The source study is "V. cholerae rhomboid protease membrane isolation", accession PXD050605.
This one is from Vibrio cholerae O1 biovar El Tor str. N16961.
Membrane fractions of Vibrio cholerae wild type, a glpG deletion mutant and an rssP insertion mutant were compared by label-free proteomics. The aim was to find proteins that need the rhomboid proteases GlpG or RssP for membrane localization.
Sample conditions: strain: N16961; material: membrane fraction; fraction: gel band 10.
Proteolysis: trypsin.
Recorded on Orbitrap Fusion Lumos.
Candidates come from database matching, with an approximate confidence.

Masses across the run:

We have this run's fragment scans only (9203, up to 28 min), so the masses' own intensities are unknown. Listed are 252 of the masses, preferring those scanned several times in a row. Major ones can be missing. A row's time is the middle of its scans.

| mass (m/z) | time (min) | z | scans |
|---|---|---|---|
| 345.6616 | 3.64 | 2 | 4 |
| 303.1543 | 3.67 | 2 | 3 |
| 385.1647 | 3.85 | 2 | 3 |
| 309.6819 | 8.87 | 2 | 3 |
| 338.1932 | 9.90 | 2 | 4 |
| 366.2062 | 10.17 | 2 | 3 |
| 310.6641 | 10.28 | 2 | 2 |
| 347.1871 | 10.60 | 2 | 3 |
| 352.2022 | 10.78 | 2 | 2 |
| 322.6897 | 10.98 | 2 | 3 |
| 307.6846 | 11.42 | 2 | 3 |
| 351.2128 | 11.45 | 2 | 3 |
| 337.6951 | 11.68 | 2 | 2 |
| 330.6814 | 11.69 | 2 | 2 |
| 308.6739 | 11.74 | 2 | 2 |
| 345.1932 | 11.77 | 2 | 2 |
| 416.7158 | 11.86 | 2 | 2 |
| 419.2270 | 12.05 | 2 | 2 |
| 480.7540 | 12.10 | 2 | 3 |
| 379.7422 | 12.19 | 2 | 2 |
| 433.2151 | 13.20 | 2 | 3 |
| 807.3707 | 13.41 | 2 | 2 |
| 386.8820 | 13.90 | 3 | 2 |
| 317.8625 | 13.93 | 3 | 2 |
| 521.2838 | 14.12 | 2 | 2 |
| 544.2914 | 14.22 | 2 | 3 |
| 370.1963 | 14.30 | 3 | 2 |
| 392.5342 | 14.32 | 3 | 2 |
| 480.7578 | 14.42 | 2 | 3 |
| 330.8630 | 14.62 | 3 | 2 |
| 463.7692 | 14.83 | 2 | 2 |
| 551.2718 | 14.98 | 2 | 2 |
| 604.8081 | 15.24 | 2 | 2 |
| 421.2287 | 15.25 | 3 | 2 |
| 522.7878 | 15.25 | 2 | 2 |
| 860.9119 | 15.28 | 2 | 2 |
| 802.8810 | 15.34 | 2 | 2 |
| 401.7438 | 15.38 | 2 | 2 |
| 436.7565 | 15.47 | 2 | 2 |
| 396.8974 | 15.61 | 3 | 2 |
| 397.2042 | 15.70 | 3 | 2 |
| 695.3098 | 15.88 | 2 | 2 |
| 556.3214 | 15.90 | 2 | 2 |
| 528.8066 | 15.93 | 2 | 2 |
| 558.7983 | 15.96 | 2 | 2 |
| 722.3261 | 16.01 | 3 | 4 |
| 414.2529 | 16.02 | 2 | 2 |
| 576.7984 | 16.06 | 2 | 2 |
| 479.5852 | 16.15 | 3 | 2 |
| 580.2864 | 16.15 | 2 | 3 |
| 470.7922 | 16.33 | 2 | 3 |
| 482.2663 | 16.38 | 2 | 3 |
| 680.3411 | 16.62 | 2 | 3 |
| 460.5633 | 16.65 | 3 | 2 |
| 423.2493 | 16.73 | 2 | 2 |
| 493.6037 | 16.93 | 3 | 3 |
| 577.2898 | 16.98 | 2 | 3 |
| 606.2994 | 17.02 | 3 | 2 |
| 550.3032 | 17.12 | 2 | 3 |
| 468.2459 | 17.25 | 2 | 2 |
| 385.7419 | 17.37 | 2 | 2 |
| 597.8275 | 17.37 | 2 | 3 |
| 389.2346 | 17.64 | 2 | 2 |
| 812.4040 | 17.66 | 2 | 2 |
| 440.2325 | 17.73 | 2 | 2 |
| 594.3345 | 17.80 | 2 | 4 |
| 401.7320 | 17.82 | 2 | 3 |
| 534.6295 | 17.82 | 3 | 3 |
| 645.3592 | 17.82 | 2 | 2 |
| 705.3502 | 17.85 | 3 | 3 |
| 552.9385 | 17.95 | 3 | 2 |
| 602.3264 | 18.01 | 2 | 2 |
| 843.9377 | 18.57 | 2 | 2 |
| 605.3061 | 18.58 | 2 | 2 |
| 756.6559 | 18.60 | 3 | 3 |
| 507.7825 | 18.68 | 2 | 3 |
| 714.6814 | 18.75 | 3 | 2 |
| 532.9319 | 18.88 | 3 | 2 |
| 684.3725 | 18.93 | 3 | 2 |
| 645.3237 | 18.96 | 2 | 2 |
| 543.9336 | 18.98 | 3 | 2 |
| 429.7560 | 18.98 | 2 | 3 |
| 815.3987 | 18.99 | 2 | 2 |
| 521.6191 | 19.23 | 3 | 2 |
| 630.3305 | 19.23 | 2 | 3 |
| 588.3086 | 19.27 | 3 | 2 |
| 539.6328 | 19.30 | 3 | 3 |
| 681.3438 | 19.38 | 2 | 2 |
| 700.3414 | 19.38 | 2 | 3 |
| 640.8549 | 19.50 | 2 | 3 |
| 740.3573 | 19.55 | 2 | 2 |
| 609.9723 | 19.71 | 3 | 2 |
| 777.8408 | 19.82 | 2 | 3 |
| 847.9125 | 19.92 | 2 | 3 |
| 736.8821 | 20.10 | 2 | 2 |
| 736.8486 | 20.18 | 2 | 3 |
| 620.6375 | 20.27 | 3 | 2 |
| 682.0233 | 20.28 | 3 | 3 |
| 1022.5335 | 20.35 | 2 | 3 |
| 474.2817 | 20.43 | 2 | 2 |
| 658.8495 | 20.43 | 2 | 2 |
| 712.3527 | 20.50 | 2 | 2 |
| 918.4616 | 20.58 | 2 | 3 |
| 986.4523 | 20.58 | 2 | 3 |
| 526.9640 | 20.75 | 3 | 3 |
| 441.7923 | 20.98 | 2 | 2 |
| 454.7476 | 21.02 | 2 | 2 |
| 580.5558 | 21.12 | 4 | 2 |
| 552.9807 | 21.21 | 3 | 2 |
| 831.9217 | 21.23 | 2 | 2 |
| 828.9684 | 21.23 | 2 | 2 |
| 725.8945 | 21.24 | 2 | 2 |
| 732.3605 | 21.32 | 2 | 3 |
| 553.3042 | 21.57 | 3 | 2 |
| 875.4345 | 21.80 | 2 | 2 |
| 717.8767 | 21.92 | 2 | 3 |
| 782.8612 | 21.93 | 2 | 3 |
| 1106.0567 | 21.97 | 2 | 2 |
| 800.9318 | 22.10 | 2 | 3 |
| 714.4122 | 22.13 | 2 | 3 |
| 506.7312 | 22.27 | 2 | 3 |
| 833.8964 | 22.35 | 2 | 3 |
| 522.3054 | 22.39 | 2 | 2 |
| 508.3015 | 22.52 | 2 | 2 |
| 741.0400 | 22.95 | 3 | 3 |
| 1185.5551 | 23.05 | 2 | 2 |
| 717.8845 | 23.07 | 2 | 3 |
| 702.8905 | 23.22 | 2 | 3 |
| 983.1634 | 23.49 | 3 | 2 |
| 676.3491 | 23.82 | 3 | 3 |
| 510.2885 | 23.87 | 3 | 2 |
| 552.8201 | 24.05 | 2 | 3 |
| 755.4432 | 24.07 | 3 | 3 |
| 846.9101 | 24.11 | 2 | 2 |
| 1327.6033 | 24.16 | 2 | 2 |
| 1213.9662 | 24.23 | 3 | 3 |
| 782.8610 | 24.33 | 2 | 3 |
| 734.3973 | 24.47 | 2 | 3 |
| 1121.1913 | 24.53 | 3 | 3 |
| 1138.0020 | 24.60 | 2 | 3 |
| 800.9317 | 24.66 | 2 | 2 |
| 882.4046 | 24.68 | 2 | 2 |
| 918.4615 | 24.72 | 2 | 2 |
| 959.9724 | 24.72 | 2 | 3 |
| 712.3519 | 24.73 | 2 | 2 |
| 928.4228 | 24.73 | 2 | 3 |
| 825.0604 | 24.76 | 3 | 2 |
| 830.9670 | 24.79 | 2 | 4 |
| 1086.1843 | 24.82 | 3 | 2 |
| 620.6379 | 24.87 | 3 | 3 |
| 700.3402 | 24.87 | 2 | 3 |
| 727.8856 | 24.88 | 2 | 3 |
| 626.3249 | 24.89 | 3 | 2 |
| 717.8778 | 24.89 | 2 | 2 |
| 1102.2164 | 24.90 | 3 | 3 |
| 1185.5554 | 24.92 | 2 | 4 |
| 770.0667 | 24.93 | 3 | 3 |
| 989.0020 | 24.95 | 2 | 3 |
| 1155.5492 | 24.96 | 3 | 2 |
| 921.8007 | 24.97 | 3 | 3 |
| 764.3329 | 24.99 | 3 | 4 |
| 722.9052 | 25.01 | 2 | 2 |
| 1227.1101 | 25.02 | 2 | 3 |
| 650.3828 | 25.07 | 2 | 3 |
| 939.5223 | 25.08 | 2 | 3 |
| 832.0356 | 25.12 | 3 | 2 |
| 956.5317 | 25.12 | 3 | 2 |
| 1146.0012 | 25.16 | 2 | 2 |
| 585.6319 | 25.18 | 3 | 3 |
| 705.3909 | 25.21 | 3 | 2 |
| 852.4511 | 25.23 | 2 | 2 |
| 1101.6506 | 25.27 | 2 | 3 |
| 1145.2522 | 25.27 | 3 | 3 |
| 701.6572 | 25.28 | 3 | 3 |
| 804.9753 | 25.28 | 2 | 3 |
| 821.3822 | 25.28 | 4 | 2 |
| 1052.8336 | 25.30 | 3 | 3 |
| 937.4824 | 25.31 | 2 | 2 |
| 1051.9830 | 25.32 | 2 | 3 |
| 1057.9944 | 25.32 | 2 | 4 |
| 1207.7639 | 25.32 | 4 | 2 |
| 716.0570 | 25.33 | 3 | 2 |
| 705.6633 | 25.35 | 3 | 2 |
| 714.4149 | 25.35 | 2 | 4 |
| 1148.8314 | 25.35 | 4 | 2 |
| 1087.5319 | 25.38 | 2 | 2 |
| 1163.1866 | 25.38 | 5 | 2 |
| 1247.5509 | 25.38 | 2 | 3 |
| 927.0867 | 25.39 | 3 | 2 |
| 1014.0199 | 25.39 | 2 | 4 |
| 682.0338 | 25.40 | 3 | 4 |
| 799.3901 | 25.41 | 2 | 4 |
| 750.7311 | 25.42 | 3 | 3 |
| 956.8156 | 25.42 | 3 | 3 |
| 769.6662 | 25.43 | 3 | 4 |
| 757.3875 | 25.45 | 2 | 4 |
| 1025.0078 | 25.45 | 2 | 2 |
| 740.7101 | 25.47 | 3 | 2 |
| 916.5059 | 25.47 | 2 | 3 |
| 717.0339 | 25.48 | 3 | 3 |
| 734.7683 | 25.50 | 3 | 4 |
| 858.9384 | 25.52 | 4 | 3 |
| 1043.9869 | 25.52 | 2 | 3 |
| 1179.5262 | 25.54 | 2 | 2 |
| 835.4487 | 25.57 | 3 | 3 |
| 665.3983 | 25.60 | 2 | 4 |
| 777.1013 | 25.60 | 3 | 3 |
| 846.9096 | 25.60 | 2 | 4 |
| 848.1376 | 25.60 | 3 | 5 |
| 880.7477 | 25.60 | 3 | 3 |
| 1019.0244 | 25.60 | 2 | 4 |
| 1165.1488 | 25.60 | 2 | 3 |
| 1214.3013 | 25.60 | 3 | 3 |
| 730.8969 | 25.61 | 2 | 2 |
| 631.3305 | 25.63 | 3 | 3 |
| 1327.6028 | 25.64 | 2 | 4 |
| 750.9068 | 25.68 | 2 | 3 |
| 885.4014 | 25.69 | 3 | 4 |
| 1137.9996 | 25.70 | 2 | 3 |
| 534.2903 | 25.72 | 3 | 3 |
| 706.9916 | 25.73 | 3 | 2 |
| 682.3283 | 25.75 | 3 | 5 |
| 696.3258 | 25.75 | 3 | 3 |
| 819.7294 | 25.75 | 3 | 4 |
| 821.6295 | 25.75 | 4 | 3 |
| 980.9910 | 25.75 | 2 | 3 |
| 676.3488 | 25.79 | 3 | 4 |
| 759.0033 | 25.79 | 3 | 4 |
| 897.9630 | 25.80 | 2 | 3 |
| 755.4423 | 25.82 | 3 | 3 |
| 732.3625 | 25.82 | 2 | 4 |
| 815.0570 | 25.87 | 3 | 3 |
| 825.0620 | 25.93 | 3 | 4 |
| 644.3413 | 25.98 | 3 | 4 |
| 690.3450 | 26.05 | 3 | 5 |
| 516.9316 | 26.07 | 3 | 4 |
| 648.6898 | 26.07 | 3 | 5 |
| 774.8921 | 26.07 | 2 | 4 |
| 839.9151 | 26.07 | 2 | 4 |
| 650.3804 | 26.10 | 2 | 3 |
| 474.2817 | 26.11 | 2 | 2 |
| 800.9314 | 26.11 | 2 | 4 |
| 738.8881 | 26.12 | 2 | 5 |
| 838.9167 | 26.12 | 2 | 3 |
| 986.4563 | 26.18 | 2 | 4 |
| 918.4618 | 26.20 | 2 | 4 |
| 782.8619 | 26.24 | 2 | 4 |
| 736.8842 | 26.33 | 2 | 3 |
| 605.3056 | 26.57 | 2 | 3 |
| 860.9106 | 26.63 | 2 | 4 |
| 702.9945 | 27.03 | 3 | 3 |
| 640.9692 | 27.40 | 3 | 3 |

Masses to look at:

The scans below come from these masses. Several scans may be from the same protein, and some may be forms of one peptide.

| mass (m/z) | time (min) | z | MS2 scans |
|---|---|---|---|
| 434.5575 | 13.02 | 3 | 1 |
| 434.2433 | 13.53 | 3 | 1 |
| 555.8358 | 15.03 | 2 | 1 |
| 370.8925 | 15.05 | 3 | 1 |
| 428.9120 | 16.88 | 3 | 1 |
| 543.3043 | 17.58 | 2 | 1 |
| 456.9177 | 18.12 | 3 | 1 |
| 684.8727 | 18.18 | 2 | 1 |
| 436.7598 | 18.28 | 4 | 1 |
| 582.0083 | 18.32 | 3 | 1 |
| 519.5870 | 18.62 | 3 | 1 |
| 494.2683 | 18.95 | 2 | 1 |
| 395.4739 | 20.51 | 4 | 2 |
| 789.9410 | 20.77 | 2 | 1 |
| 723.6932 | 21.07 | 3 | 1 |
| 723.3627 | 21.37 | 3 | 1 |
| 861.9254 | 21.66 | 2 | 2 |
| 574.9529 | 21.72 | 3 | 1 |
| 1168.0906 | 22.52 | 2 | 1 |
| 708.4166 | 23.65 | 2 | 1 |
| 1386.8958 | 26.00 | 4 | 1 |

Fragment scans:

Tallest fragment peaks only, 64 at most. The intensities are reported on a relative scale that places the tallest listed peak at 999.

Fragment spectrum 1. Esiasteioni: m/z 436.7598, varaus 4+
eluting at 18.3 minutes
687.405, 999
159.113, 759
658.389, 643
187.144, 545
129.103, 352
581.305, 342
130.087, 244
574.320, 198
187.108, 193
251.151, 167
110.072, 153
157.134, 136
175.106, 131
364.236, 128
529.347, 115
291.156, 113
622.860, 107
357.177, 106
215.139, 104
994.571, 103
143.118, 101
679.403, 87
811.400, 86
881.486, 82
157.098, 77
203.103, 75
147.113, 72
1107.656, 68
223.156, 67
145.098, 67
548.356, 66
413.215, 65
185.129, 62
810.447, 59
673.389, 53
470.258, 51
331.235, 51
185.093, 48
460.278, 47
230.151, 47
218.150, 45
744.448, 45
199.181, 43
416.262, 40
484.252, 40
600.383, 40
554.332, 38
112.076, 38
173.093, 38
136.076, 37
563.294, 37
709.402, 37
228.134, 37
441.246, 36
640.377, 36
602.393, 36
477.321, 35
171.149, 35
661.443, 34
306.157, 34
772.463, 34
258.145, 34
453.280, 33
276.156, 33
Proposed sequence: TTAILHLLATKPAHEK
How sure: secure, 99%
Next best: n/a
From: CobW C-terminal domain-containing protein (VC_A0527, Q9KM61)
Assignments: y1-H2O (129.10), y5 (581.31), y1-NH3 (130.09), imm H (110.07), a2 (175.11), int(ILH) (364.24), y5++ (291.16), y11++ (622.86), y9 (994.57), y12++ (679.40), y8 (881.49), b2 (203.10), y1 (147.11), y10 (1107.66), y3 (413.22), y7 (810.45), b2-H2O (185.09), y4 (484.25), y10++ (554.33), y5-H2O (563.29), y6 (709.40), y8++ (441.25), int(ILHL) (477.32), int(PAH) (306.16), y2-H2O (258.15), y2 (276.16)

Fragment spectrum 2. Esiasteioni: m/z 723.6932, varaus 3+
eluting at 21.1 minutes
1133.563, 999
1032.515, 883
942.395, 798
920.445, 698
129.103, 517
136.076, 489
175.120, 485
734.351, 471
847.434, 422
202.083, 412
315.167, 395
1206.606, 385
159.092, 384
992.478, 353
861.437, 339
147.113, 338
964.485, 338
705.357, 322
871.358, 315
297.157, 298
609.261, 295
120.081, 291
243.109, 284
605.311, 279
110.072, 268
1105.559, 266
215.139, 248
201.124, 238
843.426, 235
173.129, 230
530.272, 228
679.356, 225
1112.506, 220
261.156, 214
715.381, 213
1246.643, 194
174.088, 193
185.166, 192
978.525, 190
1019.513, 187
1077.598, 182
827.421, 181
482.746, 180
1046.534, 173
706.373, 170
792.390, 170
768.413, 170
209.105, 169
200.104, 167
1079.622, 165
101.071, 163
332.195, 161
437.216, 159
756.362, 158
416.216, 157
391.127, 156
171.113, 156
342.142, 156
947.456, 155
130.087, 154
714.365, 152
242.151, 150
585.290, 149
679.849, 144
Proposed sequence: LDLDRVN[Deamidated]HWVSQGASLSDR
How sure: favoured, 70%
Next best: n/a
From: Small ribosomal subunit protein bS16 (rpsP, Q9KUG0), if the peptide is right
Assignments: y9 (920.45), y1 (175.12), imm W (159.09), b8 (964.49), y7 (705.36), imm H (110.07), a2 (201.12), y10 (1019.51), b7 (827.42), b8++ (482.75), imm Q (101.07), b8-NH3 (947.46)

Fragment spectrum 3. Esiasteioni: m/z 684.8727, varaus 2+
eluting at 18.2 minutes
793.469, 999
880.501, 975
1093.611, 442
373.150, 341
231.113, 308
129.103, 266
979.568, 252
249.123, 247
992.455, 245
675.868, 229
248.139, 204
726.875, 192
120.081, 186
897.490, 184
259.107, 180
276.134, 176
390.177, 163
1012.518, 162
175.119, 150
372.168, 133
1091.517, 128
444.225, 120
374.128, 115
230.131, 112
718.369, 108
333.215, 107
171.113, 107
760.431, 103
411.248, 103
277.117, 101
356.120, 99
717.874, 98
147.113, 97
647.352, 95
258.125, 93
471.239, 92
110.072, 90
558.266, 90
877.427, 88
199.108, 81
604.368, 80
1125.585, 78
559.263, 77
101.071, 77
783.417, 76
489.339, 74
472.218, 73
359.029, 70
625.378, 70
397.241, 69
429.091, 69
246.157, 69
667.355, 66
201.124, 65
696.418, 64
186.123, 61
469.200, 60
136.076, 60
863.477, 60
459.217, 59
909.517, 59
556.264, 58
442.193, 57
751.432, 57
Proposed sequence: QFNVSPATIHVR
How sure: secure, 99%
Next best: n/a
From: Transcriptional regulator AsnC (VC_0071, Q9KVR8)
Assignments: y7 (793.47), y8 (880.50), y10 (1093.61), b3-NH3 (373.15), y9 (979.57), precursor-H2O++ (675.87), a2 (248.14), imm F (120.08), b2-NH3 (259.11), b2 (276.13), b3 (390.18), y1 (175.12), b3-H2O (372.17), y3 (411.25), b2-H2O (258.13), b4-H2O (471.24), imm H (110.07), b5-H2O (558.27), a1 (101.07), b4-NH3 (472.22), y5 (625.38), y7++ (397.24), y6 (696.42), y8-NH3 (863.48)
Probably co-isolated: EFVDDNDSISVK, 2+, precursor 684.32. Ions: y1 (147.11), b2 (277.12), y3 (333.22), y8 (877.43), y9 (992.46), y10 (1091.52)

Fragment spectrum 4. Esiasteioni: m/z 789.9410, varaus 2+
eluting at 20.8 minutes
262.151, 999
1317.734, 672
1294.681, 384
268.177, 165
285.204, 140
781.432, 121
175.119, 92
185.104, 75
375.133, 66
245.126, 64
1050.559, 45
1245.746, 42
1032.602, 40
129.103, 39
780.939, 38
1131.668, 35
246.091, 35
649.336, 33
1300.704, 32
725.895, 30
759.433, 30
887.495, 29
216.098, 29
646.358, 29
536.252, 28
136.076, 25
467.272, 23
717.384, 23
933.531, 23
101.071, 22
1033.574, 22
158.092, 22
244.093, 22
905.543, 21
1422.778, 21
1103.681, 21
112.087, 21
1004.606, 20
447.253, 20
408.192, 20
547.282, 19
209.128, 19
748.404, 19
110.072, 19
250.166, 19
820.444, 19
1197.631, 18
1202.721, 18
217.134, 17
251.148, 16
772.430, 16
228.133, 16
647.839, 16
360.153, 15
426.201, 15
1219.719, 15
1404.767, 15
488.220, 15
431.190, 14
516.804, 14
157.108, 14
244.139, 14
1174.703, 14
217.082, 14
Proposed sequence: KRPFYQIVVADSR
How sure: secure, 99%
Next best: n/a
From: Small ribosomal subunit protein bS16 (rpsP, Q9KUG0)
Assignments: y2 (262.15), b11 (1317.73), y11 (1294.68), b2-NH3 (268.18), b2 (285.20), precursor-NH3++ (781.43), y1 (175.12), y2-NH3 (245.13), y9 (1050.56), b8 (1032.60), precursor-H2O++ (780.94), b9 (1131.67), int(PFYQI) (649.34), b11-NH3 (1300.70), y12++ (725.90), y7 (759.43), y8 (887.50), y6 (646.36), int(PFYQ) (536.25), imm Y (136.08), b7++ (467.27), y12-NH3++ (717.38), b7 (933.53), imm Q (101.07), y1-NH3 (158.09), imm R-NH3 (112.09), a8 (1004.61), int(PFY) (408.19), y5 (547.28), int(PFYQIV) (748.40), b6 (820.44), y10 (1197.63), y11++ (647.84), y3-NH3 (360.15), b12 (1404.77), y4-NH3 (431.19), b8++ (516.80), y1-H2O (157.11), y2-H2O (244.14)

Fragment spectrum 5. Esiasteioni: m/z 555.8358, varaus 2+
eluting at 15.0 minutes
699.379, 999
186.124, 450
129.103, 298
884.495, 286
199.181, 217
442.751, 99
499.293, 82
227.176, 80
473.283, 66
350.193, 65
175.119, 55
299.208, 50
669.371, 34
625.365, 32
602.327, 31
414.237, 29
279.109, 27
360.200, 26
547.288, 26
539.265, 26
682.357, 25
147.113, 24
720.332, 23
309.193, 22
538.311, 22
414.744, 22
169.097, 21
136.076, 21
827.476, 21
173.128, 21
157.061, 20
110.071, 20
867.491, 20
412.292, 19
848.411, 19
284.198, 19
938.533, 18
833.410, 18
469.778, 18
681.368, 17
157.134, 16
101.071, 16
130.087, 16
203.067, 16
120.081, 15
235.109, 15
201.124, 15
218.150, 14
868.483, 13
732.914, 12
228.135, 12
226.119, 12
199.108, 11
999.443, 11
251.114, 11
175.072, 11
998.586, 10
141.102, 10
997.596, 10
Proposed sequence: LLGKPELGQR
How sure: secure, 99%
Next best: n/a
From: UDP-glucose 4-epimerase (VC_0262, Q9KV94)
Assignments: y6 (699.38), int(GK) (186.12), y8 (884.50), a2 (199.18), y8++ (442.75), y9++ (499.29), b2 (227.18), y4 (473.28), y6++ (350.19), y1 (175.12), int(LGK) (299.21), y5 (602.33), y7++ (414.24), y3 (360.20), y6-NH3 (682.36), y7 (827.48), b4 (412.29), b3 (284.20), y6-H2O (681.37), imm Q (101.07)

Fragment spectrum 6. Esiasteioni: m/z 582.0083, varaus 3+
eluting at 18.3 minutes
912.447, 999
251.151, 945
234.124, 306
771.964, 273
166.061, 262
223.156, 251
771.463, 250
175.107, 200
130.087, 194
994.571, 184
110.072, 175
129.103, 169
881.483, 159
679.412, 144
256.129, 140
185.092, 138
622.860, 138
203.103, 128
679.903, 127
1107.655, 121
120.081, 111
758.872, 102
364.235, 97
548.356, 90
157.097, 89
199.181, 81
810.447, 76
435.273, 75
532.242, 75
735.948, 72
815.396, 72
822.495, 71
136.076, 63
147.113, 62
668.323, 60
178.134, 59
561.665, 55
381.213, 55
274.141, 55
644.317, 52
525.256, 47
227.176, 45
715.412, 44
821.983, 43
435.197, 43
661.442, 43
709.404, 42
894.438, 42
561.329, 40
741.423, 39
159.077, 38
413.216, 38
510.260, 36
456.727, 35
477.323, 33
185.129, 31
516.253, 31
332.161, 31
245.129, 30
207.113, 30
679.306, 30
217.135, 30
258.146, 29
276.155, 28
The same neutral mass as scan 1, at another charge and at about the same time. The peaks in common include scan 1's y3, y6, y7, y8, y9, y10, y11++ and y12++.
Proposed sequence: TTAILHLLATKPAHEK
How sure: secure, 99%
Next best: n/a
From: CobW C-terminal domain-containing protein (VC_A0527, Q9KM61)
Assignments: y14++ iso1 (771.96), y14++ (771.46), a2 (175.11), y1-NH3 (130.09), y9 (994.57), imm H (110.07), y1-H2O (129.10), y8 (881.48), y12++ (679.41), b3-H2O (256.13), b2-H2O (185.09), y11++ (622.86), b2 (203.10), y10 (1107.66), int(ILH) (364.24), y7 (810.45), int(AILH) (435.27), y13++ (735.95), y1 (147.11), b3 (274.14), y15++ (821.98), int(PAHE) (435.20), y6 (709.40), y3 (413.22), int(ILHL) (477.32), y3++ (207.11), y2-H2O (258.15), y2 (276.16)
Probably co-isolated: LHPFSAEFSK, 2+, precursor 581.80. Ions: b2 (251.15), y3 (381.21), y4 (510.26), y6 (668.32), y7 (815.40), y8 (912.45)

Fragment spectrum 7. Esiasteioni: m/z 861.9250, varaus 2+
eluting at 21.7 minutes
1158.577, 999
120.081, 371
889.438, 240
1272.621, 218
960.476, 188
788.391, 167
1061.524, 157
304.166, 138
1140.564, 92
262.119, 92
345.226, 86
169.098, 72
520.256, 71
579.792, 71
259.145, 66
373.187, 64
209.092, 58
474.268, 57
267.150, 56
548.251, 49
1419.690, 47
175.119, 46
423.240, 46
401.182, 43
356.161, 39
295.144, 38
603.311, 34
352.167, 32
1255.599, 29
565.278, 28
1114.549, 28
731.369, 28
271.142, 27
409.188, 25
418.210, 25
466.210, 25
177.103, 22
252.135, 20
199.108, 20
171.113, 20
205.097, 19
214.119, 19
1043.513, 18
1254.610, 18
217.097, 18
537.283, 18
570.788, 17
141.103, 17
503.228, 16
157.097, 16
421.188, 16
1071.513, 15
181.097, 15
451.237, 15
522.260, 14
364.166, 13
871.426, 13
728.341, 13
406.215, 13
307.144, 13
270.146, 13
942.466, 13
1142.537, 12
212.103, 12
Proposed sequence: VGFFNPTATGQEEGLR
How sure: secure, 99%
Next best: n/a
From: Small ribosomal subunit protein bS16 (rpsP, Q9KUG0)
Assignments: y11 (1158.58), imm F (120.08), y8 (889.44), y12 (1272.62), y9 (960.48), y7 (788.39), y10 (1061.52), b3 (304.17), y11-H2O (1140.56), int(FN) (262.12), y3 (345.23), y11++ (579.79), y4 (474.27), int(FF-CO) (267.15), b5-NH3 (548.25), y13 (1419.69), y1 (175.12), a4 (423.24), int(FF) (295.14), y5 (603.31), int(GFF) (352.17), y12-NH3 (1255.60), b5 (565.28), y6 (731.37), int(FFN) (409.19), int(GFFN) (466.21), int(GF-CO) (177.10), int(PTA-H2O) (252.14), int(PT) (199.11), int(GL) (171.11), int(GF) (205.10), y10-H2O (1043.51), y12-H2O (1254.61), a5 (537.28), y11-H2O++ (570.79), b2 (157.10), int(PT-H2O) (181.10), b4 (451.24), y10-H2O++ (522.26), y8-H2O (871.43), int(PTA) (270.15), y9-H2O (942.47), int(NP) (212.10)

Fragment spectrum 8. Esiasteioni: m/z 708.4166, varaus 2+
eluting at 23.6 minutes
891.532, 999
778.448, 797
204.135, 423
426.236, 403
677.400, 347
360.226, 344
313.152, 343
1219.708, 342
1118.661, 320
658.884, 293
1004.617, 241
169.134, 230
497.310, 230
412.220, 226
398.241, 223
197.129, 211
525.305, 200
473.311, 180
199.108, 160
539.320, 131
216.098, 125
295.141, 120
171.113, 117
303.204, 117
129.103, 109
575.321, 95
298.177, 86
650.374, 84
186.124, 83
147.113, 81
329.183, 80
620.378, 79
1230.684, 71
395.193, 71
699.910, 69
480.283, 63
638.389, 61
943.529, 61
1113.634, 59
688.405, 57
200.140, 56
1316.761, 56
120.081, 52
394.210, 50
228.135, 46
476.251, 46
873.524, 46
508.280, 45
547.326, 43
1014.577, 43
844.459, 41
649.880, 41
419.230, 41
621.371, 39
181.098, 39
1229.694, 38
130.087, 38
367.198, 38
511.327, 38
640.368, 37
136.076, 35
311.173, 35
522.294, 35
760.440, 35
Proposed sequence: VPTNIITGFLGVGK
How sure: secure, 99%
Next best: n/a
From: CobW C-terminal domain-containing protein (VC_A0527, Q9KM61)
Assignments: y9 (891.53), y8 (778.45), y2 (204.14), int(PTNI) (426.24), y7 (677.40), y4 (360.23), int(PTN) (313.15), y12 (1219.71), y11 (1118.66), y13++ (658.88), y10 (1004.62), a2 (169.13), a5 (497.31), b4 (412.22), b2 (197.13), b5 (525.31), y5 (473.31), int(PT) (199.11), int(PTNII) (539.32), int(TN) (216.10), int(PTN-H2O) (295.14), int(LG) (171.11), y3 (303.20), y1-H2O (129.10), b3 (298.18), y13-NH3++ (650.37), y2-H2O (186.12), y1 (147.11), int(TNI) (329.18), y6 (620.38), b4-NH3 (395.19), precursor-NH3++ (699.91), b6 (638.39), b9 (943.53), b11 (1113.63), int(NI-CO) (200.14), y13 (1316.76), imm F (120.08), b4-H2O (394.21), int(NI) (228.14), y9-H2O (873.52), b5-NH3 (508.28), y13-H2O++ (649.88), int(ITGF) (419.23), int(PT-H2O) (181.10), y1-NH3 (130.09), int(PTNIIT) (640.37), int(TNI-H2O) (311.17), y8-H2O (760.44)

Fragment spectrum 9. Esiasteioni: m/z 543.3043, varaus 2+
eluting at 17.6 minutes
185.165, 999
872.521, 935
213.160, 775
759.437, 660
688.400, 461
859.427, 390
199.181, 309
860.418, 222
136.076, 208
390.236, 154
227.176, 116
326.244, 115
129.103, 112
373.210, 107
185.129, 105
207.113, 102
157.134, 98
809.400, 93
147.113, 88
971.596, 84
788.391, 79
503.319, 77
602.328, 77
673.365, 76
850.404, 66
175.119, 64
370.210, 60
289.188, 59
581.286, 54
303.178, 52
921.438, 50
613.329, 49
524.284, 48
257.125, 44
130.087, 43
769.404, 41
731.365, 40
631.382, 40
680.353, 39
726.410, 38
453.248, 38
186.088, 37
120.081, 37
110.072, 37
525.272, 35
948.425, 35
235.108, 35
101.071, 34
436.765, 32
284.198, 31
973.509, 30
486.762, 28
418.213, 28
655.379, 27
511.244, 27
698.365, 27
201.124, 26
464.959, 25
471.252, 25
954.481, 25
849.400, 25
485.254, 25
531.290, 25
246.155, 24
Proposed sequence: IIADAALDAGR
How sure: probable, 90%
Next best: n/a
From: Ribosomal RNA large subunit methyltransferase I (rlmI, Q9KSA5)
Assignments: y9 (859.43), a2 (199.18), b2 (227.18), y8 (788.39), y6 (602.33), y7 (673.37), y1 (175.12), y3 (303.18), y10++ (486.76), y5 (531.29)
Probably co-isolated: IVIAGQITAAK, 2+, precursor 542.84. Ions: y1 (147.11), b2 (213.16), y3 (289.19), b3 (326.24), y4 (390.24), y5 (503.32), y6 (631.38), y7 (688.40), y8 (759.44), y9 (872.52), y10 (971.60)

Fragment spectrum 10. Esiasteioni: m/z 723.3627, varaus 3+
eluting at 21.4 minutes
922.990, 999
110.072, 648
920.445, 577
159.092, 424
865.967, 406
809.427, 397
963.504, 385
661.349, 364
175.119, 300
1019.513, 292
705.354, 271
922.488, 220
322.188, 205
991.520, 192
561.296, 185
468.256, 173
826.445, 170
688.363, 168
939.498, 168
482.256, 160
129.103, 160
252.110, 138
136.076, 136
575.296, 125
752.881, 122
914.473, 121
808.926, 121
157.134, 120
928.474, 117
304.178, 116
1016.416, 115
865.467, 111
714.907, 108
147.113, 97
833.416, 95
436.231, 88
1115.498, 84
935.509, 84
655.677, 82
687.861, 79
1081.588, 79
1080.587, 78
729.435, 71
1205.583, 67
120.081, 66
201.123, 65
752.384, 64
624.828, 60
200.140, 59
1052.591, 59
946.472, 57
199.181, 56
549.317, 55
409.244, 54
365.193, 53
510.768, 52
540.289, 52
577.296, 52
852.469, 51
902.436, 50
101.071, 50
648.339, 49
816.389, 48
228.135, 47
Proposed sequence: LDLDRVNHWVSQGASLSDR
How sure: probable, 90%
Next best: n/a
From: Small ribosomal subunit protein bS16 (rpsP, Q9KUG0)
Assignments: imm H (110.07), y9 (920.45), imm W (159.09), b8 (963.50), y1 (175.12), y10 (1019.51), y7 (705.35), b7 (826.45), b8++ (482.26), int(NH) (252.11), b9++ (575.30), y8 (833.42), a8 (935.51), y11 (1205.58), a2 (201.12), b10++ (624.83), b8-NH3 (946.47), y5 (577.30), y9-H2O (902.44), imm Q (101.07), y6 (648.34), y8-NH3 (816.39)

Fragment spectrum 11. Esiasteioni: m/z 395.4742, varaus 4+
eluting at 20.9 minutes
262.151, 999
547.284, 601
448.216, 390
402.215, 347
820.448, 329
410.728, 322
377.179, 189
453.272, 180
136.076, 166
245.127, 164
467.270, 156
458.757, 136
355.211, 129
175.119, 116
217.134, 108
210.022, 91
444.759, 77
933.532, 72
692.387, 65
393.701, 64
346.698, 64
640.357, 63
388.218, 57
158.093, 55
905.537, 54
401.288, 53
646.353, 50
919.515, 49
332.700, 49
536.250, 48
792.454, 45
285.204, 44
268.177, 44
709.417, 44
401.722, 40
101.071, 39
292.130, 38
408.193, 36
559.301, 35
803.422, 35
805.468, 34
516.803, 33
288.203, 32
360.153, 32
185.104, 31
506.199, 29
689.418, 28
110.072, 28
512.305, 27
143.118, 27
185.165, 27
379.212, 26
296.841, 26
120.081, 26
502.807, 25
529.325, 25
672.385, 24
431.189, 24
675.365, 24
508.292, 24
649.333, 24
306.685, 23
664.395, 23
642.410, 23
Same neutral mass as scan 4, in a different charge state and at about the same time. The peaks in common include scan 4's b6, b7, b7++, b8++, y1, y2, y5 and y6.
Proposed sequence: KRPFYQIVVADSR
How sure: secure, 99%
Next best: n/a
From: Small ribosomal subunit protein bS16 (rpsP, Q9KUG0)
Assignments: y2 (262.15), y5 (547.28), y4 (448.22), b6-NH3++ (402.22), b6 (820.45), b6++ (410.73), y3 (377.18), imm Y (136.08), y2-NH3 (245.13), b7++ (467.27), b7-NH3++ (458.76), y1 (175.12), b7 (933.53), b5 (692.39), b5++ (346.70), y1-NH3 (158.09), a7 (905.54), y6 (646.35), int(PFYQ) (536.25), a6 (792.45), b2 (285.20), b2-NH3 (268.18), b6-H2O++ (401.72), imm Q (101.07), int(YQ) (292.13), int(PFY) (408.19), b6-NH3 (803.42), b8++ (516.80), y3-NH3 (360.15), imm F (120.08), b4 (529.33), y4-NH3 (431.19), b5-NH3 (675.37), b8-NH3++ (508.29), int(PFYQI) (649.33), a5 (664.40)

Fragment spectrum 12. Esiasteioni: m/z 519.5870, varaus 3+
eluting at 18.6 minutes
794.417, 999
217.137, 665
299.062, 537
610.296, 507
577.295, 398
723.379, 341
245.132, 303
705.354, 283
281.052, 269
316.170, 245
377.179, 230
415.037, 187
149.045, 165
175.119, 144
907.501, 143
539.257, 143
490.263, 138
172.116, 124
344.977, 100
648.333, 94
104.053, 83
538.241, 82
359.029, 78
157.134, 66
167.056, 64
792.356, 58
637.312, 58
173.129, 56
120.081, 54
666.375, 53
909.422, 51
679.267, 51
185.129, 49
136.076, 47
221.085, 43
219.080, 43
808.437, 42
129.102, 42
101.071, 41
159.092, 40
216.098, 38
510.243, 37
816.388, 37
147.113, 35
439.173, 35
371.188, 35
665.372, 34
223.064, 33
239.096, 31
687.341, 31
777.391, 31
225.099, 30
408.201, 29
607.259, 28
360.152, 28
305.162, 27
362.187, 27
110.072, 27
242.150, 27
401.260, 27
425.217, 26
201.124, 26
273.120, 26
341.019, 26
Against scan 10, the neutral mass is about 611.33 Da lighter. The peaks in common include scan 10's y1, y5, y6 and y7.
Proposed sequence: VN[Deamidated]HWVSQGASLSDR
How sure: probable, 95%
Next best: n/a
From: Small ribosomal subunit protein bS16 (rpsP, Q9KUG0)
Assignments: y5 (577.30), y7 (705.35), y3 (377.18), y1 (175.12), y4 (490.26), y6 (648.33), b4 (538.24), b5 (637.31), b8 (909.42), imm Q (101.07), imm W (159.09), int(GAS) (216.10), a4 (510.24), y8-NH3 (816.39), int(N[Deamidated]HW) (439.17), y7-H2O (687.34), y8-H2O++ (408.20), y3-NH3 (360.15), imm H (110.07), y2-NH3 (273.12)

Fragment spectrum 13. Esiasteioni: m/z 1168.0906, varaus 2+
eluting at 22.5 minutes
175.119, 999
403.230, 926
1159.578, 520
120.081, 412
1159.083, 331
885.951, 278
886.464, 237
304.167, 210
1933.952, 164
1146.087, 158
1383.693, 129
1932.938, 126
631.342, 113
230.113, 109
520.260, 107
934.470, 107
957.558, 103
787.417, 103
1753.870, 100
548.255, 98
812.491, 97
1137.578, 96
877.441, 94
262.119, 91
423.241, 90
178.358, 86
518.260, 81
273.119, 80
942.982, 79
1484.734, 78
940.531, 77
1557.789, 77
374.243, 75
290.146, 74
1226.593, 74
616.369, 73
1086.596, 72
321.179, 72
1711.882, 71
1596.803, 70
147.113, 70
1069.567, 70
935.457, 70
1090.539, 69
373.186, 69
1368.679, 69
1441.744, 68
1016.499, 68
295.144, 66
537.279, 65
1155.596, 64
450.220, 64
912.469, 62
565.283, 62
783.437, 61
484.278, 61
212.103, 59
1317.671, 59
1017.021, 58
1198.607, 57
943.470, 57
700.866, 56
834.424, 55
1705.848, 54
Relative to scan 7, this peptide measures about 612.33 Da heavier. The peaks in common include scan 7's b3, b5 and y1. Moved by the same mass, divided by the ion's charge: scan 7's y3 to 957.56 (y8 here), y4 to 1086.60 (y9 here), y11++ to 885.95 (y16++ here).
Proposed sequence: VGFFNPTATGQEEGLRLDLDR
How sure: secure, 99%
Next best: n/a
From: Small ribosomal subunit protein bS16 (rpsP, Q9KUG0)
Assignments: y1 (175.12), y3 (403.23), precursor-NH3++ (1159.58), imm F (120.08), precursor-H2O++ (1159.08), y16++ (885.95), b3 (304.17), b18 iso1 (1933.95), y12-NH3 (1383.69), b18 (1932.94), y5 (631.34), int(ATG) (230.11), y17-NH3++ (934.47), y8 (957.56), y16-NH3 (1753.87), b5-NH3 (548.26), y16-NH3++ (877.44), int(FN) (262.12), y4 (518.26), y2-NH3 (273.12), y17++ (942.98), y13-NH3 (1484.73), y8-NH3 (940.53), y2 (290.15), y9 (1086.60), y9-NH3 (1069.57), b9 (935.46), y18++ (1016.50), int(FF) (295.14), b5 (565.28), int(NP) (212.10), y10-NH3 (1198.61), y12++ (700.87), b8 (834.42)

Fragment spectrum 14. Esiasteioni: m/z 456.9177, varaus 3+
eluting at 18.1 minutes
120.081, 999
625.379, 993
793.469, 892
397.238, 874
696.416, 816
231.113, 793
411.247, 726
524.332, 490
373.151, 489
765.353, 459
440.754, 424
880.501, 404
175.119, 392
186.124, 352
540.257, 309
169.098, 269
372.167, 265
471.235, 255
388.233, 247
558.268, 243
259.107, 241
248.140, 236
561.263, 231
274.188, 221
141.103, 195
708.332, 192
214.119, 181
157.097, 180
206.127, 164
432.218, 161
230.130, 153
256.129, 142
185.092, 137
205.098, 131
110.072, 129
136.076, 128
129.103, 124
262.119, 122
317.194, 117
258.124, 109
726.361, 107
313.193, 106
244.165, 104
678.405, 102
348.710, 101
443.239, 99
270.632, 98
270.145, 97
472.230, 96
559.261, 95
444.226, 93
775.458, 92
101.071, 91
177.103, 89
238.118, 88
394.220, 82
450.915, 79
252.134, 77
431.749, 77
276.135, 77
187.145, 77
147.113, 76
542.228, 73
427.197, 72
The same neutral mass as scan 3, at another charge and at about the same time. Recurring here: scan 3's b2, y1, y3, y5, y6, y7, y7++ and y8.
Proposed sequence: QFNVSPATIHVR
How sure: secure, 99%
Next best: n/a
From: Transcriptional regulator AsnC (VC_0071, Q9KVR8)
Assignments: imm F (120.08), y5 (625.38), y7 (793.47), y7++ (397.24), y6 (696.42), y3 (411.25), y4 (524.33), b3-NH3 (373.15), y8++ (440.75), y8 (880.50), y1 (175.12), int(NV-CO) (186.12), int(PA) (169.10), b3-H2O (372.17), b4-H2O (471.24), y7-H2O++ (388.23), b5-H2O (558.27), b2-NH3 (259.11), a2 (248.14), y2 (274.19), int(PA-CO) (141.10), int(NV) (214.12), int(SP-CO) (157.10), y3++ (206.13), int(SPA) (256.13), int(SP) (185.09), imm H (110.07), int(FN) (262.12), b2-H2O (258.12), b7-H2O (726.36), y5++ (313.19), y6-H2O (678.41), y6++ (348.71), int(PAT) (270.15), y7-H2O (775.46), a1 (101.07), int(SPA-H2O) (238.12), y3-NH3 (394.22), precursor-H2O+++ (450.92), int(PAT-H2O) (252.13), y8-H2O++ (431.75), b2 (276.14)
Probably co-isolated: FGFEDAAR, 2+, precursor 456.71. Ions: b2 (205.10), y3 (317.19), y4 (432.22), y5 (561.26), y6 (708.33), y7 (765.35)

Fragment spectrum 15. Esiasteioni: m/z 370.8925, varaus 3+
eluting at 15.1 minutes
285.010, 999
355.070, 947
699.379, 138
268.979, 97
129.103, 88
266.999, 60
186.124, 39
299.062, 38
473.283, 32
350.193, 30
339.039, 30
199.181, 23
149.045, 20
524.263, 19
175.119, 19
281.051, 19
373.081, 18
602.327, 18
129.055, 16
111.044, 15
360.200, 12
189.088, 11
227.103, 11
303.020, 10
Same neutral mass as scan 5, in a different charge state and at about the same time. Recurring here: scan 5's y1, y3, y4, y5, y6 and y6++.
Proposed sequence: LLGKPELGQR
How sure: probable, 90%
Next best: n/a
From: UDP-glucose 4-epimerase (VC_0262, Q9KV94)
Assignments: y6 (699.38), y4 (473.28), y6++ (350.19), a2 (199.18), y1 (175.12), y5 (602.33), y3 (360.20)

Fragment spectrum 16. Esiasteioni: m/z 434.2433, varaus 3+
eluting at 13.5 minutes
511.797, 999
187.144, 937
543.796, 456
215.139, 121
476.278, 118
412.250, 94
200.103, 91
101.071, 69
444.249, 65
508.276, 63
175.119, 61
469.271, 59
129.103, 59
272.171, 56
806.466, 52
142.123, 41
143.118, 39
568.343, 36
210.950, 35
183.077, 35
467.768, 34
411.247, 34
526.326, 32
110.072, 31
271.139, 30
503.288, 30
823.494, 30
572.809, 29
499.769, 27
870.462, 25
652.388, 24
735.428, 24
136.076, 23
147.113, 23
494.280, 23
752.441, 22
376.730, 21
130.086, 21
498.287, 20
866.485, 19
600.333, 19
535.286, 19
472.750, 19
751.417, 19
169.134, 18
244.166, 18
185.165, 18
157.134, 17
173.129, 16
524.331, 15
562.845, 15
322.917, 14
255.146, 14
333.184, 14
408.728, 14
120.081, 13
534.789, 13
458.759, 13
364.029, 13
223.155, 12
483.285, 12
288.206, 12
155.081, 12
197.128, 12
Proposed sequence: TIAQAM[Oxidation]QIRPR
How sure: secure, 99%
Next best: n/a
From: UDP-glucose 4-epimerase (VC_0262, Q9KV94)
Assignments: y9-CH4SO++ (511.80), a2 (187.14), y9++ (543.80), b2 (215.14), y8-CH4SO++ (476.28), y7-CH4SO++ (412.25), int(AQ) (200.10), imm Q (101.07), y7++ (444.25), y8++ (508.28), y1 (175.12), y2 (272.17), y3-NH3 (411.25), int(AQA) (271.14), y7-CH4SO (823.49), y8-NH3++ (499.77), y7-NH3 (870.46), y5-NH3 (652.39), y6-CH4SO++ (376.73), y10++ (600.33), y9-NH3++ (535.29), y4-NH3 (524.33), y2-NH3 (255.15), y6++ (408.73), b2-H2O (197.13)

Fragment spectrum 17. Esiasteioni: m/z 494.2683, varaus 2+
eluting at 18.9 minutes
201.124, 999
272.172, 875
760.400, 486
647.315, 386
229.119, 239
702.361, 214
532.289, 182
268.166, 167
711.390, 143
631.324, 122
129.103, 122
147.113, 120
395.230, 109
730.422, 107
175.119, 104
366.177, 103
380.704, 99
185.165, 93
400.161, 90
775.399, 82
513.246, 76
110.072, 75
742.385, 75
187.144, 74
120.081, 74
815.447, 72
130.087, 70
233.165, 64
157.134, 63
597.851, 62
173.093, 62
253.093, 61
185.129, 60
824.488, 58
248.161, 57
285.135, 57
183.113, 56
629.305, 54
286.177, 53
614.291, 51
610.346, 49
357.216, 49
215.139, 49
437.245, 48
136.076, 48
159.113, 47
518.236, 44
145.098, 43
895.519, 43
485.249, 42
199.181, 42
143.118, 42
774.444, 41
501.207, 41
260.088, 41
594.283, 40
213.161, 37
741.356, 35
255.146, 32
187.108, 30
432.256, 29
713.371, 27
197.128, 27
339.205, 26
Proposed sequence: ATIALMDPR
How sure: secure, 99%
Next best: n/a
From: CobW C-terminal domain-containing protein (VC_A0527, Q9KM61)
Assignments: y2 (272.17), y6 (702.36), b3-H2O (268.17), y5 (631.32), y1 (175.12), y7 (815.45), b2 (173.09), b3 (286.18), b4 (357.22), y4 (518.24), a2 (145.10), y2-NH3 (255.15), b4-H2O (339.21)
Probably co-isolated: DLIDHFTK, 2+, precursor 494.76. Ions: y1 (147.11), b2 (229.12), y2 (248.16), y3 (395.23), y4 (532.29), y5 (647.32), b6 (741.36), y6 (760.40)

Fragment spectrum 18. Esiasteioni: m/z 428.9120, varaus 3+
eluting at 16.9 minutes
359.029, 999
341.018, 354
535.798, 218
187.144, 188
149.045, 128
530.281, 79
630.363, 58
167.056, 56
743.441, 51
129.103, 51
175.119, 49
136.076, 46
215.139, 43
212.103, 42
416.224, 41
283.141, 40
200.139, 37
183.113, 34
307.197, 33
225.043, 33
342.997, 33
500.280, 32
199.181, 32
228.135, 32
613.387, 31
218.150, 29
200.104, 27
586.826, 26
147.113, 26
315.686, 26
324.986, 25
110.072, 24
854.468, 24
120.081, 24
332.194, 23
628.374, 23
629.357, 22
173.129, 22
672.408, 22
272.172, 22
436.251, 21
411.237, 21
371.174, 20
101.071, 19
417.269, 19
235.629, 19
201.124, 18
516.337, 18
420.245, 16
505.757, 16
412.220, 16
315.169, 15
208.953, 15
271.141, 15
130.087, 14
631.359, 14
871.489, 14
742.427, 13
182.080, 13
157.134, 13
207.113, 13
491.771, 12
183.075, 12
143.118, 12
Relative to scan 16, this peptide measures about 15.99 Da lighter. The peaks in common include that scan's b2, y1 and y2. Shifted by that mass, divided by the ion's charge: that scan's y7++ to 436.25, y8++ to 500.28, y9++ to 535.80.
Proposed sequence: TIAQAMQIRPR
How sure: secure, 99%
Next best: n/a
From: UDP-glucose 4-epimerase (VC_0262, Q9KV94)
Assignments: y9++ (535.80), a2 (187.14), y1 (175.12), b2 (215.14), y8++ (500.28), y7-NH3 (854.47), y2 (272.17), y7++ (436.25), imm Q (101.07), y7 (871.49), y8-NH3++ (491.77)

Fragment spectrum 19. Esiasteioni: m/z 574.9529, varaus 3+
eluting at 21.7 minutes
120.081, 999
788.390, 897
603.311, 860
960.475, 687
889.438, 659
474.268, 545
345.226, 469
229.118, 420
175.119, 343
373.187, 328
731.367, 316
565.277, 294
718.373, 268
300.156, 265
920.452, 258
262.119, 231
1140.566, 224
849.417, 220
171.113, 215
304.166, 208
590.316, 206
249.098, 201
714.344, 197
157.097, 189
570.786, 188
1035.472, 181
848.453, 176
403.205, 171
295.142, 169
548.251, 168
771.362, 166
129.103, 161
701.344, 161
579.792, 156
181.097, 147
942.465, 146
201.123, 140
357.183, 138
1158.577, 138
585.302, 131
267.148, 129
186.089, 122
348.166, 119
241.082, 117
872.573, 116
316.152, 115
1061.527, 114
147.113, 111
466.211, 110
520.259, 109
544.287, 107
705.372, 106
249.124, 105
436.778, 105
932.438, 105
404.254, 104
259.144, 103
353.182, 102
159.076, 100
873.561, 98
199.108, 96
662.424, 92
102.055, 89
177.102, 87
Same neutral mass as scan 7, in a different charge state and at about the same time. Recurring here: scan 7's y5, y6, y7, y8, y9, y10, y11 and y11++.
Proposed sequence: VGFFNPTATGQEEGLR
How sure: secure, 99%
Next best: n/a
From: Small ribosomal subunit protein bS16 (rpsP, Q9KUG0)
Assignments: imm F (120.08), y7 (788.39), y5 (603.31), y9 (960.48), y8 (889.44), y4 (474.27), y3 (345.23), y1 (175.12), y6 (731.37), b5 (565.28), int(EGL) (300.16), int(FN) (262.12), y11-H2O (1140.57), int(GL) (171.11), b3 (304.17), y6-NH3 (714.34), b2 (157.10), y11-H2O++ (570.79), int(FF) (295.14), b5-NH3 (548.25), y7-NH3 (771.36), a2 (129.10), y13-H2O++ (701.34), y11++ (579.79), int(PT-H2O) (181.10), y9-H2O (942.47), y6-H2O++ (357.18), y11 (1158.58), y5-H2O (585.30), int(FF-CO) (267.15), int(GQ) (186.09), y10 (1061.53), int(GFFN) (466.21), int(TG) (159.08), int(PT) (199.11), imm E (102.06)

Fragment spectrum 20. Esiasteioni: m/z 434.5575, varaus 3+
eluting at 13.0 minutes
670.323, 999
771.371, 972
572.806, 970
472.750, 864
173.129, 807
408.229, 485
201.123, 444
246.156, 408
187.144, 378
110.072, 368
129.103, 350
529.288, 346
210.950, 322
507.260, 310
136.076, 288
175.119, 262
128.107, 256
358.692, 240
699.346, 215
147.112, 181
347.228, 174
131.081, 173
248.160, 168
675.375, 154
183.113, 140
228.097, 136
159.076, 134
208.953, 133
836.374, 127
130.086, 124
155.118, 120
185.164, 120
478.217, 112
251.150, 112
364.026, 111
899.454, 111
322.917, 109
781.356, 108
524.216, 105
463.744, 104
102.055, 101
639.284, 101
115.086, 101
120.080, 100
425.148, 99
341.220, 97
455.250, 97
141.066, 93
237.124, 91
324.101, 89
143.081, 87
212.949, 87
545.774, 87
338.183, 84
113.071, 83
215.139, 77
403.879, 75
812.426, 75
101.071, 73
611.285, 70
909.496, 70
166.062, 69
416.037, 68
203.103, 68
Proposed sequence: AAYSPHSQITAR
How sure: probable, 90%
Next best: n/a
From: Ribosomal RNA large subunit methyltransferase I (rlmI, Q9KSA5)
Assignments: y2 (246.16), imm H (110.07), imm Y (136.08), y1 (175.12), y6 (675.38), a2 (115.09), y8++ (455.25), b2 (143.08), y7 (812.43), imm Q (101.07), y8 (909.50)

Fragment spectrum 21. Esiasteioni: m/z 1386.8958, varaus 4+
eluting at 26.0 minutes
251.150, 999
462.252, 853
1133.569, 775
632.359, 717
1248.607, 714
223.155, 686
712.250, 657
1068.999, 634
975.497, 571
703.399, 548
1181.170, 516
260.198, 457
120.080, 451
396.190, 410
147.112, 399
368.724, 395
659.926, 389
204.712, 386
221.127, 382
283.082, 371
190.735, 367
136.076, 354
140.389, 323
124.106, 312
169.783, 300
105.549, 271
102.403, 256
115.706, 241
Proposed sequence: unassigned

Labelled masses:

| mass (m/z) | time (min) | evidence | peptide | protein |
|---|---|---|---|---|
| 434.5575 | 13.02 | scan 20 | AAYSPHSQITAR | rlmI |
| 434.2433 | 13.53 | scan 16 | TIAQAM[Oxidation]QIRPR | UDP-glucose 4-epimerase (Q9KV94) |
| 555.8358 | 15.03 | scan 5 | LLGKPELGQR | UDP-glucose 4-epimerase (Q9KV94) |
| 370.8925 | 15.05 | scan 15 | LLGKPELGQR | UDP-glucose 4-epimerase (Q9KV94) |
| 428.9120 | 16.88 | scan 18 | TIAQAMQIRPR | UDP-glucose 4-epimerase (Q9KV94) |
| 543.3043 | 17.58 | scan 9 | IIADAALDAGR | rlmI |
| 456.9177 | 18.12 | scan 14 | QFNVSPATIHVR | Transcriptional regulator AsnC (Q9KVR8) |
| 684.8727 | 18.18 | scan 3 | QFNVSPATIHVR | Transcriptional regulator AsnC (Q9KVR8) |
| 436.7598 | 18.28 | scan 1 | TTAILHLLATKPAHEK | CobW C-terminal domain-containing protein (Q9KM61) |
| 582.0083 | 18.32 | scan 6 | TTAILHLLATKPAHEK | CobW C-terminal domain-containing protein (Q9KM61) |
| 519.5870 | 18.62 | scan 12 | VN[Deamidated]HWVSQGASLSDR | rpsP |
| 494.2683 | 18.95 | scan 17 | ATIALMDPR | CobW C-terminal domain-containing protein (Q9KM61) |
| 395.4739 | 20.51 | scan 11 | KRPFYQIVVADSR | rpsP |
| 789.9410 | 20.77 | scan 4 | KRPFYQIVVADSR | rpsP |
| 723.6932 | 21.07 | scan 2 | LDLDRVN[Deamidated]HWVSQGASLSDR (uncertain) | rpsP, if the peptide is right |
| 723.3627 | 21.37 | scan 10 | LDLDRVNHWVSQGASLSDR | rpsP |
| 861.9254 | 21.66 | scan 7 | VGFFNPTATGQEEGLR | rpsP |
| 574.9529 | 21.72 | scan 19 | VGFFNPTATGQEEGLR | rpsP |
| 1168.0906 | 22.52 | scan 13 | VGFFNPTATGQEEGLRLDLDR | rpsP |
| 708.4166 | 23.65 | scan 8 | VPTNIITGFLGVGK | CobW C-terminal domain-containing protein (Q9KM61) |
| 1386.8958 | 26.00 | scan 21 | unknown | - |

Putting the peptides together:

- Scans 1, 6, 8 and 17: 3 peptides of CobW C-terminal domain-containing protein (VC_A0527, Q9KM61). These scans cover residues 5-34 and 120-128 of its 329 residues.
- Scans 4, 7, 10, 11, 12, 13 and 19: 5 peptides of Small ribosomal subunit protein bS16 (rpsP, Q9KUG0). These scans cover residues 13-25 and 36-70 of its 82 residues. Scan 2 may belong here too.
- Scans 5, 15, 16 and 18: 2 peptides of UDP-glucose 4-epimerase (VC_0262, Q9KV94). These scans cover residues 248-258 and 273-282 of its 323 residues.
- Scans 9 and 20: 2 peptides of Ribosomal RNA large subunit methyltransferase I (rlmI, Q9KSA5). These scans cover residues 53-64 and 353-363 of its 397 residues.